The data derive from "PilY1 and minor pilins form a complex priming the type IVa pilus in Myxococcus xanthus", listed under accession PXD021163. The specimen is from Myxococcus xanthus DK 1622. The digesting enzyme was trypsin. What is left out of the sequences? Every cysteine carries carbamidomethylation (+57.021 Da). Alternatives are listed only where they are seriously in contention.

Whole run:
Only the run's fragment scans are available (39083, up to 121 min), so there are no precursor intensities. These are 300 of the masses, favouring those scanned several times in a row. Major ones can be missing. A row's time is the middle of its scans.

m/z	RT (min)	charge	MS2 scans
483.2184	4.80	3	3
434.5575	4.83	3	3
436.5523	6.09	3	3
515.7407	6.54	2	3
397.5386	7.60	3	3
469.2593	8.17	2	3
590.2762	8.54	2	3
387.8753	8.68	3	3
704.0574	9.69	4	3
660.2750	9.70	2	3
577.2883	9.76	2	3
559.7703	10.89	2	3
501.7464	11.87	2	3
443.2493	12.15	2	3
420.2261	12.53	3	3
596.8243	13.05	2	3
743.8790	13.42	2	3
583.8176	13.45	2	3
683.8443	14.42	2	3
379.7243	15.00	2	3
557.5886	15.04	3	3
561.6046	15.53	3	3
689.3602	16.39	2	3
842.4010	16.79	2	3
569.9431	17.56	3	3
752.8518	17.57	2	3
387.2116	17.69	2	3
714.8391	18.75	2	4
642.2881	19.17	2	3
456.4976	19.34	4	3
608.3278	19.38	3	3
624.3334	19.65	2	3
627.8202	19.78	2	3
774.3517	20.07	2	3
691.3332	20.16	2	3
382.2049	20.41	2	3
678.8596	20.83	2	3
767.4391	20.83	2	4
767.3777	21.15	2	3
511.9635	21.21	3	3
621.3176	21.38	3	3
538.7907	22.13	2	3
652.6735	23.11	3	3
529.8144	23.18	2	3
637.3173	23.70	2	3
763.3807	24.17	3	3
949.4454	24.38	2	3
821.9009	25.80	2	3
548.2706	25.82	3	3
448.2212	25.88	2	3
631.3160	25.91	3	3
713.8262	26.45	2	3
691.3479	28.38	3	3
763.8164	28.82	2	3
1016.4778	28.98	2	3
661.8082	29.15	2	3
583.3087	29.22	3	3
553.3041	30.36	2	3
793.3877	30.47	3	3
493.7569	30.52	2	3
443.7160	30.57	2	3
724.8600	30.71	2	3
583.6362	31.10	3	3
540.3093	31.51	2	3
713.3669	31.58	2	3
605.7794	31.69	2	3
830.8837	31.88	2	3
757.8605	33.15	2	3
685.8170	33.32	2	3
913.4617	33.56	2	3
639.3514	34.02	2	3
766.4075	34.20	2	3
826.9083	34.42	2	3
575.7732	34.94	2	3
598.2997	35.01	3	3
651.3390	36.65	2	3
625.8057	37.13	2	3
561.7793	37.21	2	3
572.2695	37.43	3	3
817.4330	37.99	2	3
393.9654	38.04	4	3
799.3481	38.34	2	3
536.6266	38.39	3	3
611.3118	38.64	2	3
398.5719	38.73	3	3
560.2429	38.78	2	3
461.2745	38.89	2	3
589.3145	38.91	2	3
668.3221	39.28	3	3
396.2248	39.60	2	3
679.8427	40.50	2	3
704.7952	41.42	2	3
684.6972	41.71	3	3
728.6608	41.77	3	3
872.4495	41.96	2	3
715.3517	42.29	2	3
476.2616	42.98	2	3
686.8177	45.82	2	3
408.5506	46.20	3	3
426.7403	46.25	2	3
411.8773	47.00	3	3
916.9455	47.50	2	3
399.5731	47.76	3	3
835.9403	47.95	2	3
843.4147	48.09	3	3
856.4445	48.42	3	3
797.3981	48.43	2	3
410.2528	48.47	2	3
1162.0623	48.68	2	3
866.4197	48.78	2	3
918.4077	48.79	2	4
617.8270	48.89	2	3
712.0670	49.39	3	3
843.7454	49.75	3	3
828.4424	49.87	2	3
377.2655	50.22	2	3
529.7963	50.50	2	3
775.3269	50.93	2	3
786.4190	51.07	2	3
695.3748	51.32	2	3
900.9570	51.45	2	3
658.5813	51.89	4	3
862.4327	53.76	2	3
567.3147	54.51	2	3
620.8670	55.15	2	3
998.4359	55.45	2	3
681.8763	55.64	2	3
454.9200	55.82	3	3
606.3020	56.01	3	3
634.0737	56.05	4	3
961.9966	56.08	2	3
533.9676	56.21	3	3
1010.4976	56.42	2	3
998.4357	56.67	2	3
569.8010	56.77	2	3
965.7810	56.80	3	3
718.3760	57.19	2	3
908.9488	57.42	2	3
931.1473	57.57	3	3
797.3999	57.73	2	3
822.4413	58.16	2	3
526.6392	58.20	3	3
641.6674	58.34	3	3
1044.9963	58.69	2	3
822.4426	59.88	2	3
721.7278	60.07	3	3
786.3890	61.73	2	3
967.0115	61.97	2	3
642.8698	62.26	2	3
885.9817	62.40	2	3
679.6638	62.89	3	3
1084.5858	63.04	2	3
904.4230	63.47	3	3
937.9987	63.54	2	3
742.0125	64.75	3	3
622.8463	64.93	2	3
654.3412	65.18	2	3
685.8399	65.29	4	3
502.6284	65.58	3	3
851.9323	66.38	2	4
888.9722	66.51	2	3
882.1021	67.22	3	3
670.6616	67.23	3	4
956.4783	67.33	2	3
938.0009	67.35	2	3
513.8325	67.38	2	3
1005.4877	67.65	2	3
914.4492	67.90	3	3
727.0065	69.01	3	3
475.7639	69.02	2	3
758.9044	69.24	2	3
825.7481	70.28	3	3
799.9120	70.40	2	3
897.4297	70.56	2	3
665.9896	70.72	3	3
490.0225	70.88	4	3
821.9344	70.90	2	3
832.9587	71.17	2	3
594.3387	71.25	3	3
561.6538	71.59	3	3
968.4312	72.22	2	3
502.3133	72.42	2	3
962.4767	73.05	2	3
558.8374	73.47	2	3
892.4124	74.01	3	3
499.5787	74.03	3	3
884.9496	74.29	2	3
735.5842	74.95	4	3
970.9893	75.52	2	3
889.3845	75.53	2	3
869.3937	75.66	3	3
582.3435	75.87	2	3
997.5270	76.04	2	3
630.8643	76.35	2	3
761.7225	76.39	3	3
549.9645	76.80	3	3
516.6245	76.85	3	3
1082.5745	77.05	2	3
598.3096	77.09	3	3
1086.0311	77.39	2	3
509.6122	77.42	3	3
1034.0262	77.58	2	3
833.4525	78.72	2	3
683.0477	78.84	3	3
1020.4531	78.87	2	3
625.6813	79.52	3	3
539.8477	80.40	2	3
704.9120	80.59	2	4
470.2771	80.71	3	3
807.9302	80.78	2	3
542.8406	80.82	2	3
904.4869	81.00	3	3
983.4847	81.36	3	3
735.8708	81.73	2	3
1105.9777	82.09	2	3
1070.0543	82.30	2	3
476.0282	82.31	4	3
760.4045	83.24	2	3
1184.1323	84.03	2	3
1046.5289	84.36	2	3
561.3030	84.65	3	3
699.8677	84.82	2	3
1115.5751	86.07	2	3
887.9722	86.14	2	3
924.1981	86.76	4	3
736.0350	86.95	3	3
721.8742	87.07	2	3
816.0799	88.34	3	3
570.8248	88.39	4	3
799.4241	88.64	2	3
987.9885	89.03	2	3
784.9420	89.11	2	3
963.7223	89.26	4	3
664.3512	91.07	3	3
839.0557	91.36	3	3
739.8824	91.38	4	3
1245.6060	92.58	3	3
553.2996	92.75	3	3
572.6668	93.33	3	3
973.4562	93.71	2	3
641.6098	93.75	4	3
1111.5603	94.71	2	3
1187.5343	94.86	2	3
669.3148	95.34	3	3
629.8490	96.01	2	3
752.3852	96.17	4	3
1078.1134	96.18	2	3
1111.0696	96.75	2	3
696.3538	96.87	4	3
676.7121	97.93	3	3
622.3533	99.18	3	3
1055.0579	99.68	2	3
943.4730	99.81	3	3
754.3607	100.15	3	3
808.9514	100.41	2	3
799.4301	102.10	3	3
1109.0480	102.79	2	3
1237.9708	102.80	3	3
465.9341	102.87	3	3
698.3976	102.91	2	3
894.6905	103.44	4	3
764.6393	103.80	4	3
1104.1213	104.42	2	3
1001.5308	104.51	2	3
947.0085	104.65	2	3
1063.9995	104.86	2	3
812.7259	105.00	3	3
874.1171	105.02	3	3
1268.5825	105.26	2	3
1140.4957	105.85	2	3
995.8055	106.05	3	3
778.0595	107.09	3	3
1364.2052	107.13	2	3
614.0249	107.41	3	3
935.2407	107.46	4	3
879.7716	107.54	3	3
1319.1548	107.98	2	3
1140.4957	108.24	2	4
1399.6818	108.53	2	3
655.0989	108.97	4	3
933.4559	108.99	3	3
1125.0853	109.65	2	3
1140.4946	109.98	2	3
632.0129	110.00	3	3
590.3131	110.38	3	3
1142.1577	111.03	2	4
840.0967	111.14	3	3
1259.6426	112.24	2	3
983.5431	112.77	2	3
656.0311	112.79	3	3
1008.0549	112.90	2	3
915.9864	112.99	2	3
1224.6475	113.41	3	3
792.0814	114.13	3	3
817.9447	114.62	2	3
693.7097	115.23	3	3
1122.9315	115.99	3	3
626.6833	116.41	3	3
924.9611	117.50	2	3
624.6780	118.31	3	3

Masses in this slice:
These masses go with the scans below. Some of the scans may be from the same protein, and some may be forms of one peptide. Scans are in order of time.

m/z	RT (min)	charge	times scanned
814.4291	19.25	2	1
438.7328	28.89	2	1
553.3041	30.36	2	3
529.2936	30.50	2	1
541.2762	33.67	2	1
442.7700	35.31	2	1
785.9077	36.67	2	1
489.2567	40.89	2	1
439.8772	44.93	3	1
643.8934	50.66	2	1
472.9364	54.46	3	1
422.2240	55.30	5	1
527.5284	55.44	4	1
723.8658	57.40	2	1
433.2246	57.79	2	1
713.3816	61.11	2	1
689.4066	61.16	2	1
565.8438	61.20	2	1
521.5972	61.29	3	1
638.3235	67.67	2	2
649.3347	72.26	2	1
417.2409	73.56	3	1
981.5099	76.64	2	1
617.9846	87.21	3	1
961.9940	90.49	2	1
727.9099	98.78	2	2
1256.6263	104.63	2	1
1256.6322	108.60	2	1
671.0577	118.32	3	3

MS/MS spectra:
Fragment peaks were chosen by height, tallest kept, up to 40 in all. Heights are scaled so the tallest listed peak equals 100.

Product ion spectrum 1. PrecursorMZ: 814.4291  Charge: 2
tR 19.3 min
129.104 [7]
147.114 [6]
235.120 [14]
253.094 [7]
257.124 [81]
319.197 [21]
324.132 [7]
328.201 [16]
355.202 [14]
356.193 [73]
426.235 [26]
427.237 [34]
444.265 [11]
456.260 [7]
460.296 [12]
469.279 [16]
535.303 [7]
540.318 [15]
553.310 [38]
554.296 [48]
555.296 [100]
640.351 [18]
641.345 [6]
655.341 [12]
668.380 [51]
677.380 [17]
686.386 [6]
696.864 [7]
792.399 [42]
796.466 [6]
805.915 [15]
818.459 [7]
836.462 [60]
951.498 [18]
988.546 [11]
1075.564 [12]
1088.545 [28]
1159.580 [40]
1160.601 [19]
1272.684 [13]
What it could be: {"GAQVIAHDPVSPHTAK": "99%"}
Identified fragments: b3 (257.12) | b4 (356.19) | y8 (836.46) | b8 (792.40) | y11 (1159.58) | y5 (553.31) | y10 (1088.55) | y3 (319.20) | y9 (951.50) | y6 (640.35) | b7 (677.38) | b5 (469.28) | a4 (328.20) | b6 (540.32) | prec-17^2+ (805.92) | PH internal (235.12) | y12 (1272.68) | b11 (1075.56) | b13^2+ (655.34) | b10 (988.55) | HD internal (253.09) | y5-18 (535.30) | y1-18 (129.10) | y4 (456.26) | y8-18 (818.46) | b14-18^2+ (696.86) | AHD internal (324.13) | y1 (147.11) | y13^2+ (686.39)

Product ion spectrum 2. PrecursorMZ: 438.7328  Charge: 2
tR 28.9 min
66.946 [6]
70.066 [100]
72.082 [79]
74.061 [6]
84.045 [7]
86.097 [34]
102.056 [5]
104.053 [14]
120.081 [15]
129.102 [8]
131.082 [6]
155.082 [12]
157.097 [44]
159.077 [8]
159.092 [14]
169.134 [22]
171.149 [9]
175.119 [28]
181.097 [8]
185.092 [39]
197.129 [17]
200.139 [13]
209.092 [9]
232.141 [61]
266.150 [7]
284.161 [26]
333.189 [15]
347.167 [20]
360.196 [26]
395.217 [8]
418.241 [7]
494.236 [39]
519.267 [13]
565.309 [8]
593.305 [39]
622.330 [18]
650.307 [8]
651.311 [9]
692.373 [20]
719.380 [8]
What it could be: {"SPVVFDGR": "99%"}
Identified fragments: immonium P (70.07) | immonium V (72.08) | y2 (232.14) | a2 (157.10) | y5 (593.31) | b2 (185.09) | y4 (494.24) | y1 (175.12) | b3 (284.16) | PV-28 internal (169.13) | y3 (347.17) | y6 (692.37) | PV internal (197.13) | immonium F (120.08) | y7^2+ (395.22) | b3-18 (266.15)

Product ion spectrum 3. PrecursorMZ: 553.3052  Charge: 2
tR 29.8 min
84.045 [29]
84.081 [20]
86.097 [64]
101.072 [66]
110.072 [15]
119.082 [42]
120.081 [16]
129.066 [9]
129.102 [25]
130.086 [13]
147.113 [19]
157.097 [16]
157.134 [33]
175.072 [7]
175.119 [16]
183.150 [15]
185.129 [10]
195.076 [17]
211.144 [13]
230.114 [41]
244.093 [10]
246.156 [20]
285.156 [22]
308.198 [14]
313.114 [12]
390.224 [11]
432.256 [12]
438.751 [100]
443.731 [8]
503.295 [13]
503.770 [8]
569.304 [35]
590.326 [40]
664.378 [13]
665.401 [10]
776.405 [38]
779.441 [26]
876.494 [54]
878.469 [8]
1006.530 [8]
What it could be: {"VGADVDFVRK": "90%", "TQPPLPPEAR": "5%"}
The evidence is split between these peptides.
Identified fragments (top candidate): a2 (129.10) | immonium K-17 (84.08) | y1 (147.11) | immonium F (120.08) | b2 (157.10) | y1-17 (130.09) | y5 (664.38) | y7 (878.47) | y9^2+ (503.77) | y9 (1006.53)

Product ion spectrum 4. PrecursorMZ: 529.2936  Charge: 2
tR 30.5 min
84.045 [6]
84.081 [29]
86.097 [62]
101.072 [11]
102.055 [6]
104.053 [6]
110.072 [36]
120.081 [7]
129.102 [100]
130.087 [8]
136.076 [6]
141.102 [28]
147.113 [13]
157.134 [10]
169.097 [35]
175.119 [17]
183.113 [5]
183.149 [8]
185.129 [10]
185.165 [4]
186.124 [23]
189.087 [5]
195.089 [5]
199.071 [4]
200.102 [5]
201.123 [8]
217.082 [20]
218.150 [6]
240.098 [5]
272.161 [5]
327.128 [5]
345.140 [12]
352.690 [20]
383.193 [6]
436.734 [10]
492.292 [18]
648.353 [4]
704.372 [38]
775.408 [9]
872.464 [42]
What it could be: {"GKPAPDFGLR": "99%"}
Identified fragments: immonium L/I (86.10) | y8 (872.46) | y6 (704.37) | b2-17 (169.10) | immonium K-17 (84.08) | b2 (186.12) | y6^2+ (352.69) | y4 (492.29) | y1 (175.12) | y8^2+ (436.73) | y7 (775.41) | immonium F (120.08)

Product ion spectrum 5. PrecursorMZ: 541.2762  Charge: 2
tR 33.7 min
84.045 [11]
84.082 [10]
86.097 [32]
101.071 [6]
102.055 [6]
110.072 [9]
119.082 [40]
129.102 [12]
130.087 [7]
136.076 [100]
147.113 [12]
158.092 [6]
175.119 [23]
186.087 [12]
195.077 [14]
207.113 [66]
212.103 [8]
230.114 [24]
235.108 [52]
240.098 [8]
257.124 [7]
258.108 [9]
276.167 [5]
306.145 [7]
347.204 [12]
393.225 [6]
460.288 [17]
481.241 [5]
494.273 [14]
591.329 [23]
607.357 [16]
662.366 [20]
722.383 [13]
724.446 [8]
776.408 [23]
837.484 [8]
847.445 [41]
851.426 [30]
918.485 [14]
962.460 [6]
What it could be: {"YAANAMLATR": "99%"}
Identified fragments: immonium Y (136.08) | a2 (207.11) | b2 (235.11) | y8 (847.45) | immonium L/I (86.10) | y5 (591.33) | y7 (776.41) | y1 (175.12) | y6 (662.37) | y4 (460.29) | y9 (918.49) | y3 (347.20) | AN internal (186.09) | AAN internal (257.12) | b3 (306.15) | y1-17 (158.09) | y2 (276.17)

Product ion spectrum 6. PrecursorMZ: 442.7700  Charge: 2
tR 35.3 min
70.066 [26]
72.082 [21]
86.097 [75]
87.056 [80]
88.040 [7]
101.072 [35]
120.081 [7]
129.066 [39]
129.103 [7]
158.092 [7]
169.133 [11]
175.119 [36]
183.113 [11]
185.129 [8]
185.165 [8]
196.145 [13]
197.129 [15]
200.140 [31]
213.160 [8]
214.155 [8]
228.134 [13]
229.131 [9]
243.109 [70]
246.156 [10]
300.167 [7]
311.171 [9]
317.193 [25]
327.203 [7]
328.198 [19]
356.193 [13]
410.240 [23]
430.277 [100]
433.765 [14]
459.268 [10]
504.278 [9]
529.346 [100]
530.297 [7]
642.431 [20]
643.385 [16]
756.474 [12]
What it could be: {"GANLVLAAR": "99%"}
Identified fragments: y4 (430.28) | y5 (529.35) | immonium N (87.06) | immonium L/I (86.10) | b3 (243.11) | b2 (129.07) | y1 (175.12) | a2 (101.07) | NL-28 internal (200.14) | y3 (317.19) | immonium V (72.08) | y6 (642.43) | a4 (328.20) | prec-18^2+ (433.77) | NL internal (228.13) | b4 (356.19) | y7 (756.47) | y2 (246.16) | y2-17 (229.13) | LV-28 internal (185.17) | LA internal (185.13) | LV internal (213.16) | y3-17 (300.17) | y1-17 (158.09) | NLV internal (327.20)

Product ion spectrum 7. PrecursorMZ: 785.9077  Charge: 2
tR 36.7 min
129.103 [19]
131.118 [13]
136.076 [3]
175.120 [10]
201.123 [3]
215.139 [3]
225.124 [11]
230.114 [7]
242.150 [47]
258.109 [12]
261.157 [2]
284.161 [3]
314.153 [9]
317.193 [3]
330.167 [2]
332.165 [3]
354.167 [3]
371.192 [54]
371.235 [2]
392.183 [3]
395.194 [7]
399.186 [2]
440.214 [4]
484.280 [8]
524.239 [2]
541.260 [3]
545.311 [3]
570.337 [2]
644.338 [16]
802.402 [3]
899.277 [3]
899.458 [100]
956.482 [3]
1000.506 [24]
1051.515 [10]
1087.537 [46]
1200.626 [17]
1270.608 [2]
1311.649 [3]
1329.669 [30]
What it could be: {"IQELSTPSAPTEAAR": "99%"}
Identified fragments: y9 (899.46) | b3 (371.19) | b2 (242.15) | y11 (1087.54) | y13 (1329.67) | y10 (1000.51) | y12 (1200.63) | y6 (644.34) | QE internal (258.11) | b2-17 (225.12) | y1 (175.12) | b4 (484.28) | QE-28 internal (230.11) | y3 (317.19) | b3-17 (354.17) | y8 (802.40) | y13-18 (1311.65) | LS internal (201.12) | APTE internal (399.19) | ELS internal (330.17)

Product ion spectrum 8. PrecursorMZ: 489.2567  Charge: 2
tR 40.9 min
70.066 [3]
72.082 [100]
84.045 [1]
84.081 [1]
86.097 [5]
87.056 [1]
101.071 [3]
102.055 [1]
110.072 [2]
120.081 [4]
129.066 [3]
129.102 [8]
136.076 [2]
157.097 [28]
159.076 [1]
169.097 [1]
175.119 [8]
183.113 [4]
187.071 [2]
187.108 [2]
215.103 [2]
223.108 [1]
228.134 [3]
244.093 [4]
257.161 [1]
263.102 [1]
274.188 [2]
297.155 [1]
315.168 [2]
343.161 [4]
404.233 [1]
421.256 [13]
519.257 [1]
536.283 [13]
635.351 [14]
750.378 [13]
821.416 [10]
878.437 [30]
Compared with scan 3, the neutral mass is about 128.10 Da lighter. The peaks in common include scan 3's b2. Shifted by that mass: that scan's y5 to 536.28 (y4 here), y7 to 750.38 (y6 here), y9 to 878.44 (y8 here).
What it could be: {"VGADVDFVR": "99%"}
Identified fragments: immonium V (72.08) | y8 (878.44) | b2 (157.10) | y5 (635.35) | y3 (421.26) | y6 (750.38) | y4 (536.28) | y7 (821.42) | a2 (129.10) | y1 (175.12) | b4 (343.16) | immonium F (120.08) | GAD internal (244.09) | GA internal (129.07) | b3 (228.13) | GA-28 internal (101.07) | AD internal (187.07) | a4 (315.17) | DV-28 internal (187.11) | DV internal (215.10) | y2 (274.19) | DF internal (263.10) | AD-28 internal (159.08) | y2-17 (257.16) | y4-17 (519.26) | y3-17 (404.23)

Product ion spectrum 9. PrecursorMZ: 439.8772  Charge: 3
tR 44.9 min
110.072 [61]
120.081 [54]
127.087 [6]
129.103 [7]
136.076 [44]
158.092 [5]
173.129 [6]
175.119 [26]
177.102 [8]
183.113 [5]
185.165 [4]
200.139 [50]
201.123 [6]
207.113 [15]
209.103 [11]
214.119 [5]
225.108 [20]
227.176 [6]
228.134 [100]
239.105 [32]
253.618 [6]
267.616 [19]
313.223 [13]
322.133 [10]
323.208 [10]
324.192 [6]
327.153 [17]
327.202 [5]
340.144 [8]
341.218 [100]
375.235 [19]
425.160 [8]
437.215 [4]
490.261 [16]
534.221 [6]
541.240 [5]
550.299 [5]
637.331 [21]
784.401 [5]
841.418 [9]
What it could be: {"HAMHGFFDSLR": "99%"}
Identified fragments: immonium H (110.07) | immonium F (120.08) | b4^2+ (239.11) | y1 (175.12) | y5 (637.33) | y3 (375.24) | b5^2+ (267.62) | y4 (490.26) | b2 (209.10) | b3-18 (322.13) | y7 (841.42) | b3 (340.14) | b5 (534.22) | y6 (784.40) | y1-17 (158.09)

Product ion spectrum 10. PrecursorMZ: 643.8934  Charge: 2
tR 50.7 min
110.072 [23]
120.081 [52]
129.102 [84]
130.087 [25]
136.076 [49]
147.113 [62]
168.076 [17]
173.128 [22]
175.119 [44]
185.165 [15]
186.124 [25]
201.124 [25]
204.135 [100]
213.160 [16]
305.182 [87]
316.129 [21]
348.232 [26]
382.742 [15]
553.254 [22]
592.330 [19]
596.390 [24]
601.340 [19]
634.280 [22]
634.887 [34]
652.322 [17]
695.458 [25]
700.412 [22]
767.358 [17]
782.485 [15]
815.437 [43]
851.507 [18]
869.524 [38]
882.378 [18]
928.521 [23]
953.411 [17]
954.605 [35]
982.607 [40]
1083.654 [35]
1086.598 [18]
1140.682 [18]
What it could be: {"RGLVVAVSSLTGK": "99%"}
Identified fragments: y2 (204.14) | y3 (305.18) | y1-18 (129.10) | y1 (147.11) | b10 (982.61) | b9 (869.52) | a10 (954.61) | b11 (1083.65) | prec-18^2+ (634.89) | b7^2+ (348.23) | y1-17 (130.09) | b7 (695.46) | y2-18 (186.12) | SL internal (201.12) | b6 (596.39) | SL-28 internal (173.13) | y6 (592.33) | b9-18 (851.51) | b12 (1140.68) | LV internal (213.16) | LV-28 internal (185.17) | b8 (782.49) | b8-18^2+ (382.74)

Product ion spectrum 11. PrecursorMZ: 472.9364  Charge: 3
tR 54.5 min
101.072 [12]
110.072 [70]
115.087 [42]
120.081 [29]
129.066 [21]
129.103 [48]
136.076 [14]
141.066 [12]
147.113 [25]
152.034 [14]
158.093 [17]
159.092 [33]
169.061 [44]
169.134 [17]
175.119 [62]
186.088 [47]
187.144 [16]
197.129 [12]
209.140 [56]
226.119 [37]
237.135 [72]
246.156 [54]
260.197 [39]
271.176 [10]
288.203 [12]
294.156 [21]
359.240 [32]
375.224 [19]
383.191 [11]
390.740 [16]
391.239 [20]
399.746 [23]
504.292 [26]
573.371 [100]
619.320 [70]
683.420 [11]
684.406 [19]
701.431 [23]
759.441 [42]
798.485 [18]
What it could be: {"HVGPIDPQTLALR": "99%"}
Identified fragments: y5 (573.37) | b2 (237.14) | b6 (619.32) | immonium H (110.07) | y1 (175.12) | a2 (209.14) | PQ internal (226.12) | y3 (359.24) | b5 (504.29) | y7^2+ (399.75) | y6 (701.43) | b3 (294.16) | y6-17 (684.41) | y7 (798.49) | y1-17 (158.09) | y7-18^2+ (390.74) | y2 (288.20) | immonium Q (101.07) | GPID internal (383.19) | y6-18 (683.42) | y2-17 (271.18)

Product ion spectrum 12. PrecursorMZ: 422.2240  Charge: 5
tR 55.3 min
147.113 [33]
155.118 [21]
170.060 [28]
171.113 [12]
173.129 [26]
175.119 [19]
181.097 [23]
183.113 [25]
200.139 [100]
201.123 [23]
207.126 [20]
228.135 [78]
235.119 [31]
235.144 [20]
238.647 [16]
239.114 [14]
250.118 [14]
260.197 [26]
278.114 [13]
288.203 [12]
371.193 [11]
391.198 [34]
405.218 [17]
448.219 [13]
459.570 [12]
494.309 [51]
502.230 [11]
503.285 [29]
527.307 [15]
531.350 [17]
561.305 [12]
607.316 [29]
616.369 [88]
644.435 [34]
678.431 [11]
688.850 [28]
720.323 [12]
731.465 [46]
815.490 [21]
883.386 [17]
What it could be: {"INYLGAVYCTHHALPHLK": "50%", "INYLGAVYCTHHALPHIK": "50%"}
Mass alone cannot separate the I and L versions.
Identified fragments (top candidate): a2 (200.14) | b2 (228.14) | y4 (494.31) | b3 (391.20) | y1 (147.11) | PH internal (235.12) | y10^2+ (607.32) | y11^2+ (688.85) | y2 (260.20) | y7 (815.49) | PH-28 internal (207.13) | y10^3+ (405.22) | y9^2+ (527.31) | NY-28 internal (250.12) | TH internal (239.11) | NYLG internal (448.22) | NY internal (278.11) | LG internal (171.11) | b5 (561.31) | y11^3+ (459.57) | y6 (678.43)

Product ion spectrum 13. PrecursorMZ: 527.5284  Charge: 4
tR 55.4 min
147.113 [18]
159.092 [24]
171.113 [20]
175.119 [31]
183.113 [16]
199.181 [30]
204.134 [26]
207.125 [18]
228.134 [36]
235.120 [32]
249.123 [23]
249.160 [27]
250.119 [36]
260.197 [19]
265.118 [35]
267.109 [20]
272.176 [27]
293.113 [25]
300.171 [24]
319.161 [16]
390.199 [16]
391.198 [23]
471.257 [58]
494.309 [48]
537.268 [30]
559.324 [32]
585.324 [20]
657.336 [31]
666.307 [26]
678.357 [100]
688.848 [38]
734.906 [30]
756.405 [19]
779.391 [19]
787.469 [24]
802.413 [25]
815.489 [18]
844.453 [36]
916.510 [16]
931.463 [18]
What it could be: {"INYLGAVYCTHHALPHLK": "45%", "INYLGAVYCTHHALPHIK": "45%"}
Mass alone cannot separate the I and L versions.
Identified fragments (top candidate): y4 (494.31) | y11^2+ (688.85) | b2 (228.13) | y14^2+ (802.41) | b3 (391.20) | y2 (260.20) | y1 (147.11) | y7 (815.49)

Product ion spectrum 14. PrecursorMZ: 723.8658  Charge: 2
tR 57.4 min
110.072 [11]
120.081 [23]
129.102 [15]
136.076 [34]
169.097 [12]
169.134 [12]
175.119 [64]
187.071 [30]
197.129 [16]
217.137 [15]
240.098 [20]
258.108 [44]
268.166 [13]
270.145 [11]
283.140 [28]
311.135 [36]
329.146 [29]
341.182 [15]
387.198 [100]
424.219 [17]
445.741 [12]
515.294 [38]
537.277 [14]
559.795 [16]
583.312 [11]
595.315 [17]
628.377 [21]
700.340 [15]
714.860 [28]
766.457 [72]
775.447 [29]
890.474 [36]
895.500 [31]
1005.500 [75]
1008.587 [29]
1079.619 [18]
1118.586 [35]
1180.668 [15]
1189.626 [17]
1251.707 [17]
What it could be: {"EGAALDDFLKPDR": "99%"}
Identified fragments: y3 (387.20) | y8 (1005.50) | y1 (175.12) | b3 (258.11) | y4 (515.29) | b4-18 (311.14) | y7 (890.47) | y9 (1118.59) | b2 (187.07) | b4 (329.15) | y6 (775.45) | prec-18^2+ (714.86) | immonium F (120.08) | y5 (628.38) | b3-18 (240.10) | b5-18 (424.22) | y10^2+ (595.32) | y10 (1189.63) | y9^2+ (559.80) | KPD internal (341.18) | y7^2+ (445.74)
Likely co-fragmented peptide: VPATALEPLGVQPR, charge 2, m/z 724.42; its peaks: b2 (197.13) | b3 (268.17) | y7 (766.46) | y8 (895.50) | y9 (1008.59) | y10 (1079.62) | y11 (1180.67) | y12 (1251.71)

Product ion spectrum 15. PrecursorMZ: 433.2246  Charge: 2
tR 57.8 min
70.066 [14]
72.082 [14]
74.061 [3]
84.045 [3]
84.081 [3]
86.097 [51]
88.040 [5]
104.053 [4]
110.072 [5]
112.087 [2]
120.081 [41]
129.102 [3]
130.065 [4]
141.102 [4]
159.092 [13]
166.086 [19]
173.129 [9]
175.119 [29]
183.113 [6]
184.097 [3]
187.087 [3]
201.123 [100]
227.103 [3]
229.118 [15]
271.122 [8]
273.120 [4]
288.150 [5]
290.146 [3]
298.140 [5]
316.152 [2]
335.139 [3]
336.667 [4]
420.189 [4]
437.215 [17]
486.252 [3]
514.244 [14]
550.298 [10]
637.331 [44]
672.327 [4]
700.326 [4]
What it could be: {"DLSLFDR": "99%"}
Identified fragments: a2 (201.12) | immonium L/I (86.10) | y5 (637.33) | immonium F (120.08) | y1 (175.12) | y3 (437.22) | b2 (229.12) | y4 (550.30) | b3-18 (298.14) | a1 (88.04) | y3-17 (420.19) | y2-17 (273.12) | y2 (290.15) | b3 (316.15) | immonium R-17 (112.09)

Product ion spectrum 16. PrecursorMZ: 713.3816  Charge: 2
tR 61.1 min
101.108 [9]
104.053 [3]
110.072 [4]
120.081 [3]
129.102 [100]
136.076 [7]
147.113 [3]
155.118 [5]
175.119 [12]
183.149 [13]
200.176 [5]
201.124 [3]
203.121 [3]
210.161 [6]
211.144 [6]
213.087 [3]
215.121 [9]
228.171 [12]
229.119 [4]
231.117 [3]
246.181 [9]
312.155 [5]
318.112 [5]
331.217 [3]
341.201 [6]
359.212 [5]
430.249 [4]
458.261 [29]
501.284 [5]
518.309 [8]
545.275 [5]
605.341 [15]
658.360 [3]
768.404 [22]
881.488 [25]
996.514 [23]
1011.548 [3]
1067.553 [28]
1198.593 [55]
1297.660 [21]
What it could be: {"KVMADLYSPFVR": "99%"}
Identified fragments: y10 (1198.59) | y9 (1067.55) | y7 (881.49) | y8 (996.51) | y6 (768.40) | y11 (1297.66) | y5 (605.34) | y1 (175.12) | b2 (228.17) | a1 (101.11) | y4 (518.31) | immonium Y (136.08) | b2-17 (211.14) | b3-18 (341.20) | b2-18 (210.16) | b3 (359.21) | y4-17 (501.28) | b5 (545.28) | MAD internal (318.11) | a2 (200.18) | b4 (430.25) | DL internal (229.12) | immonium F (120.08) | immonium M (104.05) | a3 (331.22) | VM-28 internal (203.12) | b6 (658.36) | DL-28 internal (201.12) | VM internal (231.12)

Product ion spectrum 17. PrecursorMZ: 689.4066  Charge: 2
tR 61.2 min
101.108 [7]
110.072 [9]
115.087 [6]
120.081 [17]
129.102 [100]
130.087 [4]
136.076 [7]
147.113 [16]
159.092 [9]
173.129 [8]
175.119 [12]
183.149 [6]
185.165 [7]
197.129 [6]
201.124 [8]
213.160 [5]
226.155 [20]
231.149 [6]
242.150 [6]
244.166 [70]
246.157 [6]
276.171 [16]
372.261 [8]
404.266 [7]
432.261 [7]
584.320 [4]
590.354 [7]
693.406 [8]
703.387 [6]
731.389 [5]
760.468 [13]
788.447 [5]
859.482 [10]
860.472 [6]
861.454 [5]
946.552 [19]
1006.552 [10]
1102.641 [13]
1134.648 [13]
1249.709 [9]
What it could be: {"KFGVWGLAFKPK": "99%"}
Identified fragments: y1-18 (129.10) | y2 (244.17) | y2-18 (226.16) | y8 (946.55) | immonium F (120.08) | y1 (147.11) | b2 (276.17) | y7 (760.47) | b10 (1134.65) | y10 (1102.64) | b9 (1006.55) | b8 (859.48) | y11 (1249.71) | immonium W (159.09) | y3 (372.26) | a1 (101.11) | b4 (432.26) | a4 (404.27) | GLA internal (242.15) | b7 (788.45) | y1-17 (130.09)

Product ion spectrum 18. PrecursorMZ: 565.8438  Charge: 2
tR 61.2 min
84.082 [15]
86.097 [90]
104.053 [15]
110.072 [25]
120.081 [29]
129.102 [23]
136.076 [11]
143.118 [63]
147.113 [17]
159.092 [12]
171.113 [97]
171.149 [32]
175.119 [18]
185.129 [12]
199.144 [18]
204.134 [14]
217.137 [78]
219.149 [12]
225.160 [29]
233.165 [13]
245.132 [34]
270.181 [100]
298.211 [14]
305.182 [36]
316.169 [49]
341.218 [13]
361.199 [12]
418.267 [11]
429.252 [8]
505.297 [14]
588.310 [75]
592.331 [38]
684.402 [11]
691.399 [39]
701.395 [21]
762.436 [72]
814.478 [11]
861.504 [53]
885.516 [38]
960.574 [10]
Against scan 10, the neutral mass is about 156.10 Da lighter. Recurring here: that scan's y1, y2, y3 and y6.
What it could be: {"GLVVAVSSLTGK": "99%"}
Identified fragments: b3 (270.18) | b2 (171.11) | immonium L/I (86.10) | y8 (762.44) | a2 (143.12) | y9 (861.50) | y7 (691.40) | y6 (592.33) | y3 (305.18) | VV-28 internal (171.15) | y1-18 (129.10) | VV internal (199.14) | y1 (147.11) | immonium K-17 (84.08) | y2 (204.13) | y5 (505.30) | y4 (418.27) | y10 (960.57)
Likely co-fragmented peptide: MIALLPTSGAR, charge 2, m/z 565.33; its peaks: y1 (175.12) | b2 (245.13) | b3 (316.17) | b4 (429.25) | y6 (588.31) | y7 (701.40) | y8 (814.48) | y9 (885.52)

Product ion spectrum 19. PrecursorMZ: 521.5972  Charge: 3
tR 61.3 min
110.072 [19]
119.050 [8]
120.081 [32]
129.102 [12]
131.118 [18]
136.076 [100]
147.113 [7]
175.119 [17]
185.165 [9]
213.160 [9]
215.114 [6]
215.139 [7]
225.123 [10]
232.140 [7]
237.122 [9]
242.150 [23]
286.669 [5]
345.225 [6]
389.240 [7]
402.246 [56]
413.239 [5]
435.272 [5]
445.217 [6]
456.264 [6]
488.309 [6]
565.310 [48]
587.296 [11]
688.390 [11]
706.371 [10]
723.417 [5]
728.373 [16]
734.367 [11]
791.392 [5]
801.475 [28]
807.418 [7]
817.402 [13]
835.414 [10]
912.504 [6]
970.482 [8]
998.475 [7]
What it could be: {"MRELGFTYYGIGR": "99%"}
Identified fragments: immonium Y (136.08) | y4 (402.25) | y5 (565.31) | immonium F (120.08) | y1 (175.12) | y6 (728.37) | b7-18 (817.40) | b6 (734.37) | b5 (587.30) | b7 (835.41) | a6 (706.37) | a8 (970.48) | a7 (807.42) | b8 (998.48) | y2 (232.14) | y2-17 (215.11) | y3 (345.23)

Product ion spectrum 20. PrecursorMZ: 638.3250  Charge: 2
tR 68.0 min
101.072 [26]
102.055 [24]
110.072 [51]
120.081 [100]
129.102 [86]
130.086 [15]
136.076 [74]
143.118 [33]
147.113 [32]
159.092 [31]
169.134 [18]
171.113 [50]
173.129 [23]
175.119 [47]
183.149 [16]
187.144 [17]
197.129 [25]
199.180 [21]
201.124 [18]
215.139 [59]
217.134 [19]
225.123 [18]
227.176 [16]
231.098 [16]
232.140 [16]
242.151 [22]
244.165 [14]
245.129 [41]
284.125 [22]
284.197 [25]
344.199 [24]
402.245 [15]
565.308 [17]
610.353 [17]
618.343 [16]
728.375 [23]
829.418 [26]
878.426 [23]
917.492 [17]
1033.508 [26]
Relative to scan 19, this peptide measures about 287.13 Da lighter. Recurring here: scan 19's y1, y2, y4, y5 and y6.
What it could be: {"ELGFTYYGIGR": "99%"}
Identified fragments: immonium F (120.08) | immonium Y (136.08) | a2 (215.14) | y1 (175.12) | y7 (829.42) | y9 (1033.51) | a1 (102.06) | y6 (728.38) | b2-18 (225.12) | y5 (565.31) | y2 (232.14) | y4 (402.25)

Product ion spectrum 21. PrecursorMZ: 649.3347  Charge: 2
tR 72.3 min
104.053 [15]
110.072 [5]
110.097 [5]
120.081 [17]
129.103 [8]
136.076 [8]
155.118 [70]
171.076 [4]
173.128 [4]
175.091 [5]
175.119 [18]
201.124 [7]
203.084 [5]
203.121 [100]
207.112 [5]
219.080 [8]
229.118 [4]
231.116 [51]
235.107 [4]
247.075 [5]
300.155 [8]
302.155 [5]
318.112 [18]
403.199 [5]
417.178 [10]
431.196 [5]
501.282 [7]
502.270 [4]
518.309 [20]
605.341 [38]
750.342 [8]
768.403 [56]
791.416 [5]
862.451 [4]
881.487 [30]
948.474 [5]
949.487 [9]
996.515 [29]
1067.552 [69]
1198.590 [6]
Against scan 16, the neutral mass is about 128.09 Da lighter. Recurring here: scan 16's y1, y4, y5, y6, y7, y8, y9 and y10. Moved by the same mass: that scan's b3 to 231.12 (b2 here), b4 to 302.16 (b3 here), b5 to 417.18 (b4 here).
What it could be: {"VMADLYSPFVR": "99%"}
Identified fragments: a2 (203.12) | y9 (1067.55) | y6 (768.40) | b2 (231.12) | y5 (605.34) | y7 (881.49) | y8 (996.52) | y4 (518.31) | MAD internal (318.11) | y1 (175.12) | immonium F (120.08) | immonium M (104.05) | b4 (417.18) | immonium Y (136.08) | ADL internal (300.16) | y4-17 (501.28) | DL-28 internal (201.12) | y10 (1198.59) | b3 (302.16) | MADL internal (431.20) | MA-28 internal (175.09) | MA internal (203.08) | DL internal (229.12)

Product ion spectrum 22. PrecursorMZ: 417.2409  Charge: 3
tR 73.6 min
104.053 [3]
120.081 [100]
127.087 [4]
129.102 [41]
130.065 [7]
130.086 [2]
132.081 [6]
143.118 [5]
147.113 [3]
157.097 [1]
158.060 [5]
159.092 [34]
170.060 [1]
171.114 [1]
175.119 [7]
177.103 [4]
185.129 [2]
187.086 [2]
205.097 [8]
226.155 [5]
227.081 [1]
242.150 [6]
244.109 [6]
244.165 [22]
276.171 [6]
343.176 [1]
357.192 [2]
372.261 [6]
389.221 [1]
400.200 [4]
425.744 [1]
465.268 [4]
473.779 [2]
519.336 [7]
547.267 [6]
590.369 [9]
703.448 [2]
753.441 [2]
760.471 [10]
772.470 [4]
Against scan 17, this peptide measures about 128.10 Da lighter. Shared peaks include that scan's y1, y2, y3 and y7.
What it could be: {"FGVWGLAFKPK": "99%"}
Identified fragments: immonium F (120.08) | y1-18 (129.10) | immonium W (159.09) | y2 (244.17) | y7 (760.47) | y5 (590.37) | b2 (205.10) | GLA internal (242.15) | y3 (372.26) | WG internal (244.11) | b5 (547.27) | a3 (276.17) | GL-28 internal (143.12) | y2-18 (226.16) | a2 (177.10) | GVWG internal (400.20) | y8-17^2+ (465.27) | y1 (147.11) | LA internal (185.13) | y1-17 (130.09) | y6 (703.45) | WGL internal (357.19) | b2-18 (187.09) | y8^2+ (473.78) | GV internal (157.10) | GVW internal (343.18) | GLAF internal (389.22) | GL internal (171.11)

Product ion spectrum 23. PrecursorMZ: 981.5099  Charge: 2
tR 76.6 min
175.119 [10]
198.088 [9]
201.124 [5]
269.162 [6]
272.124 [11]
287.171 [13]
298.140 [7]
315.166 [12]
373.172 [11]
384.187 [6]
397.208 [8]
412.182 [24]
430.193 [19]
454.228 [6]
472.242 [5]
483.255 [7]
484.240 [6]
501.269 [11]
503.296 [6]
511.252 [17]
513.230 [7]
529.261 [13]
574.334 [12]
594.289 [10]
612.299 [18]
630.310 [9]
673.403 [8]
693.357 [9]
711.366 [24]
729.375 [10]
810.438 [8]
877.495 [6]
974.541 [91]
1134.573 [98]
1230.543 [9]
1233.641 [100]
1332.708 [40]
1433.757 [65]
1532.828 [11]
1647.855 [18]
What it could be: {"GTGVDVTVVCPGFVATNIR": "99%"}
Identified fragments: y11 (1233.64) | y10 (1134.57) | y9 (974.54) | y13 (1433.76) | y12 (1332.71) | b5-18 (412.18) | b8-18 (711.37) | b5 (430.19) | b7-18 (612.30) | y15 (1647.86) | b6-18 (511.25) | a4 (287.17) | b6 (529.26) | y5 (574.33) | b4 (315.17) | TGVD internal (373.17) | GVD internal (272.12) | y14 (1532.83) | a6 (501.27) | b8 (729.38) | y1 (175.12) | b3-18 (198.09) | b7 (630.31) | y6 (673.40) | b9-18 (810.44) | y8 (877.50) | y4 (503.30) | VT internal (201.12)

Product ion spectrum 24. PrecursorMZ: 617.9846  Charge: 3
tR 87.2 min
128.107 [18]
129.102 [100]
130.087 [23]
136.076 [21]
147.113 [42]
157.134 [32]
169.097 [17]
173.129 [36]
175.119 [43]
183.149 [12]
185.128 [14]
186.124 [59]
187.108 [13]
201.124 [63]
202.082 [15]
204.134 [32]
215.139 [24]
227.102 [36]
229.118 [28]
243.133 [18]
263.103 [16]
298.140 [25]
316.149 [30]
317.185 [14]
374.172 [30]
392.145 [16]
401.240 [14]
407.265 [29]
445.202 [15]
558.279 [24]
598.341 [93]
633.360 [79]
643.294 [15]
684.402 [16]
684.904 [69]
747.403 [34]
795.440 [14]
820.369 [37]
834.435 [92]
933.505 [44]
What it could be: {"VTDIEFDVVSNPEFLK": "99%"}
Identified fragments: y1-18 (129.10) | y7 (834.44) | y5 (633.36) | b2 (201.12) | y8 (933.51) | y1 (147.11) | b7 (820.37) | a2 (173.13) | PE internal (227.10) | y6 (747.40) | y3^2+ (204.13) | b3 (316.15) | PEF internal (374.17) | y3 (407.27) | DI internal (229.12) | b3-18 (298.14) | b5 (558.28) | IE-28 internal (215.14) | y1-17 (130.09) | IE internal (243.13) | VS-18 internal (169.10) | EFD internal (392.15) | FD internal (263.10) | SN internal (202.08) | y5^2+ (317.19) | VS internal (187.11)

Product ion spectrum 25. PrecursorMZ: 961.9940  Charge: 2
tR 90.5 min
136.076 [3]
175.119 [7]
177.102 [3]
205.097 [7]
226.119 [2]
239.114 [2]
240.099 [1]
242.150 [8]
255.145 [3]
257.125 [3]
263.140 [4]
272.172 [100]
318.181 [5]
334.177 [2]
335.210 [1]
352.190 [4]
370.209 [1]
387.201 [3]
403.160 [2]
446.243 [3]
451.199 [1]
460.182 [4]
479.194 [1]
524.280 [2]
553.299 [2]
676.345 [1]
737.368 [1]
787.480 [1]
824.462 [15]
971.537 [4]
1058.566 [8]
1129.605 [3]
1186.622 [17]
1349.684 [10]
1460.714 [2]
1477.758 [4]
What it could be: {"GFLQQYGASFPQLVDPR": "99%"}
Identified fragments: y2 (272.17) | y11 (1186.62) | y7 (824.46) | y12 (1349.68) | LQ internal (242.15) | y9 (1058.57) | y1 (175.12) | b2 (205.10) | b3 (318.18) | y13 (1477.76) | y8 (971.54) | QQ internal (257.13) | a2 (177.10) | y10 (1129.61) | y3 (387.20) | immonium Y (136.08) | b4 (446.24) | y2-17 (255.15) | PQLVD internal (553.30) | y13-17 (1460.71) | PQ internal (226.12) | b6 (737.37) | LQQ internal (370.21)

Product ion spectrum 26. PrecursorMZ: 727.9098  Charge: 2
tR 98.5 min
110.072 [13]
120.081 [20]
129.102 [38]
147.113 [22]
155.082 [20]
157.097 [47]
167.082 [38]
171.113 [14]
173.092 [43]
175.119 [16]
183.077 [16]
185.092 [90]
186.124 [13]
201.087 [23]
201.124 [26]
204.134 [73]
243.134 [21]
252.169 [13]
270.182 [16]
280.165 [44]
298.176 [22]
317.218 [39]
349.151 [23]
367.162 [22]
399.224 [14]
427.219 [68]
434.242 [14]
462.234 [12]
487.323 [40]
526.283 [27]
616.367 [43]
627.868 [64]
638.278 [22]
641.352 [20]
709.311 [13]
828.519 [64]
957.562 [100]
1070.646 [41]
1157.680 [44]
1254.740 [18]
What it could be: {"EAPSIEVIEGLIGK": "99%"}
Identified fragments: y9 (957.56) | PS internal (185.09) | y2 (204.13) | PSIE internal (427.22) | y8 (828.52) | y12^2+ (627.87) | PS-28 internal (157.10) | y11 (1157.68) | PSI-18 internal (280.17) | y6 (616.37) | a2 (173.09) | y10 (1070.65) | y5 (487.32) | y3 (317.22) | y1-18 (129.10) | PS-18 internal (167.08) | SI internal (201.12) | b2 (201.09) | PSI internal (298.18) | y1 (147.11) | b4-18 (367.16) | IE internal (243.13) | y12 (1254.74) | b2-18 (183.08) | VIEG internal (399.22) | GL internal (171.11) | y2-18 (186.12)

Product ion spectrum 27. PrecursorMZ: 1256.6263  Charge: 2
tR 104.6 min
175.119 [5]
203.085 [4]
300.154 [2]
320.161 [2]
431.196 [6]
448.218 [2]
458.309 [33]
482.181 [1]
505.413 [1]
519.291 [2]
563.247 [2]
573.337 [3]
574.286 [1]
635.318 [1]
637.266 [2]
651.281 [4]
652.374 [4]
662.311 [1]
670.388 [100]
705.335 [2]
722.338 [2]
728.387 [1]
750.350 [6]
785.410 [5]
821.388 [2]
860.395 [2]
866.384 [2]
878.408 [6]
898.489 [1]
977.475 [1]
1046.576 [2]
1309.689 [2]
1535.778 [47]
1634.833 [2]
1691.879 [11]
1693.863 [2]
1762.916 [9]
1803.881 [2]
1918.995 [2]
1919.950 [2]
What it could be: {"MALDYGVAGVPETYFIDPN[+0.9840]GIIR": "99%"}
Identified fragments: y6 (670.39) | y13 (1535.78) | y4 (458.31) | y15 (1691.88) | y16 (1762.92) | b9 (878.41) | b4 (431.20) | b7 (750.35) | y1 (175.12) | y7 (785.41) | b6 (651.28) | b2 (203.09) | y5 (573.34) | ALD internal (300.15) | b8 (821.39) | y11 (1309.69) | YGV internal (320.16) | y14 (1634.83) | b9-18 (860.40) | y18 (1919.00) | b10 (977.48)

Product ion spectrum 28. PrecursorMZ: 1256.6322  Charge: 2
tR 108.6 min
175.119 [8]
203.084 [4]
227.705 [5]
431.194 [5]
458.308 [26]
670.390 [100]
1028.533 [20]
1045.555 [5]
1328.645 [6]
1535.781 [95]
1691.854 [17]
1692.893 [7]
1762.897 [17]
The same precursor as scan 27, but 4 min later. The peaks in common include that scan's b2, b4, y1, y4, y6, y13, y15 and y16.
What it could be: {"MALDYGVAGVPETYFIDPN[+0.9840]GIIR": "90%"}
Identified fragments: y6 (670.39) | y13 (1535.78) | y4 (458.31) | y9-17 (1028.53) | y16 (1762.90) | y15 (1691.85) | y1 (175.12) | y9 (1045.56) | b4 (431.19) | b2 (203.08)

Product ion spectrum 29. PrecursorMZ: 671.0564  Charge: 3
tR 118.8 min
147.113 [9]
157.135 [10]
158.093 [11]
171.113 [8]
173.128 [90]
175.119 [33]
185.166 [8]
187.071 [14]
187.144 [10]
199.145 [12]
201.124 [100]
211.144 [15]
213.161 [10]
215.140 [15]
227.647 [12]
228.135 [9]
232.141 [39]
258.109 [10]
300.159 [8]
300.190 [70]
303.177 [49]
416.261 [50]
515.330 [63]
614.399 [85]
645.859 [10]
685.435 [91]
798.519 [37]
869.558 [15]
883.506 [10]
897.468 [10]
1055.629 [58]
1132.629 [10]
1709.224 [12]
What it could be: {"TVVVTGASAGIGEALAVVLAGR": "99%"}
Identified fragments: b2 (201.12) | y7 (685.44) | a2 (173.13) | y6 (614.40) | b3 (300.19) | y5 (515.33) | y11 (1055.63) | y4 (416.26) | y3 (303.18) | y2 (232.14) | y8 (798.52) | y1 (175.12) | y9 (869.56) | GE internal (187.07) | VV internal (199.15) | y1-17 (158.09) | VL internal (213.16) | GEA internal (258.11) | GIG internal (228.14) | VL-28 internal (185.17) | GI internal (171.11)

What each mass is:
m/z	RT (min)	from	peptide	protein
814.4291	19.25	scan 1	GAQVIAHDPVSPHTAK	UDP-glucose 6-dehydrogenase (Q1DDG4)
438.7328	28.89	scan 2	SPVVFDGR	UDP-glucose 6-dehydrogenase (Q1DDG4)
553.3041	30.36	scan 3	VGADVDFVRK	UDP-glucose 6-dehydrogenase (Q1DDG4)
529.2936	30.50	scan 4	GKPAPDFGLR	dsbE
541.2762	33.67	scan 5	YAANAMLATR	UDP-glucose 6-dehydrogenase (Q1DDG4)
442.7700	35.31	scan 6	GANLVLAAR	Oxidoreductase, short chain dehydrogenase/reductase family (Q1DE43)
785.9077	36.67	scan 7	IQELSTPSAPTEAAR	dsbE
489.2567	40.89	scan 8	VGADVDFVR	UDP-glucose 6-dehydrogenase (Q1DDG4)
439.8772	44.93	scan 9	HAMHGFFDSLR	Oxidoreductase, short chain dehydrogenase/reductase family (Q1DE43)
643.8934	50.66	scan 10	RGLVVAVSSLTGK	Oxidoreductase, short chain dehydrogenase/reductase family (Q1DE43)
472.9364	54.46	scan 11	HVGPIDPQTLALR	dsbE
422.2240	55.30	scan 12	INYLGAVYCTHHALPHLK (I or L uncertain)	Oxidoreductase, short chain dehydrogenase/reductase family (Q1DE43)
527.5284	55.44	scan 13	INYLGAVYCTHHALPHLK (I or L uncertain)	Oxidoreductase, short chain dehydrogenase/reductase family (Q1DE43)
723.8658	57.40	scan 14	EGAALDDFLKPDR	UDP-glucose 6-dehydrogenase (Q1DDG4)
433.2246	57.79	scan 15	DLSLFDR	Oxidoreductase, short chain dehydrogenase/reductase family (Q1DE43)
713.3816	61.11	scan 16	KVMADLYSPFVR	UDP-glucose 6-dehydrogenase (Q1DDG4)
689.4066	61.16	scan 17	KFGVWGLAFKPK	UDP-glucose 6-dehydrogenase (Q1DDG4)
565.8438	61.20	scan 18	GLVVAVSSLTGK	Oxidoreductase, short chain dehydrogenase/reductase family (Q1DE43)
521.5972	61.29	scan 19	MRELGFTYYGIGR	UDP-glucose 6-dehydrogenase (Q1DDG4)
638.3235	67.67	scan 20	ELGFTYYGIGR	UDP-glucose 6-dehydrogenase (Q1DDG4)
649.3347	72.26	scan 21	VMADLYSPFVR	UDP-glucose 6-dehydrogenase (Q1DDG4)
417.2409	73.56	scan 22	FGVWGLAFKPK	UDP-glucose 6-dehydrogenase (Q1DDG4)
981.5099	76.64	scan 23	GTGVDVTVVCPGFVATNIR	Oxidoreductase, short chain dehydrogenase/reductase family (Q1DE43)
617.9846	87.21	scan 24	VTDIEFDVVSNPEFLK	UDP-glucose 6-dehydrogenase (Q1DDG4)
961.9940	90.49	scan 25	GFLQQYGASFPQLVDPR	dsbE
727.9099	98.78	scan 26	EAPSIEVIEGLIGK	UDP-glucose 6-dehydrogenase (Q1DDG4)
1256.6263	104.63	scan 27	MALDYGVAGVPETYFIDPN[+0.9840]GIIR	dsbE
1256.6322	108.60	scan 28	MALDYGVAGVPETYFIDPN[+0.9840]GIIR	dsbE
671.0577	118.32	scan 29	TVVVTGASAGIGEALAVVLAGR	Oxidoreductase, short chain dehydrogenase/reductase family (Q1DE43)

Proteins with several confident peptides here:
- Scans 1, 2, 3, 5, 8, 14, 16, 17, 19, 20, 21, 22, 24 and 26: 14 peptides of UDP-glucose 6-dehydrogenase (MXAN_1048, Q1DDG4). These scans cover residues 137-165, 177-188, 206-215, 229-238, 312-323, 329-358, 404-411 and 419-431 of its 432 residues.
- Scans 4, 7, 11, 25, 27 and 28: 5 peptides of Thiol:disulfide interchange protein DsbE (dsbE, Q1D7C2). These scans cover residues 38-47, 111-127, 130-152 and 155-182 of its 183 residues.
- Scans 6, 9, 10, 12, 13, 15, 18, 23 and 29: 8 peptides of Oxidoreductase, short chain dehydrogenase/reductase family (MXAN_0817, Q1DE43). These scans cover residues 8-38, 104-110, 114-131, 134-146, 160-170 and 175-193 of its 269 residues.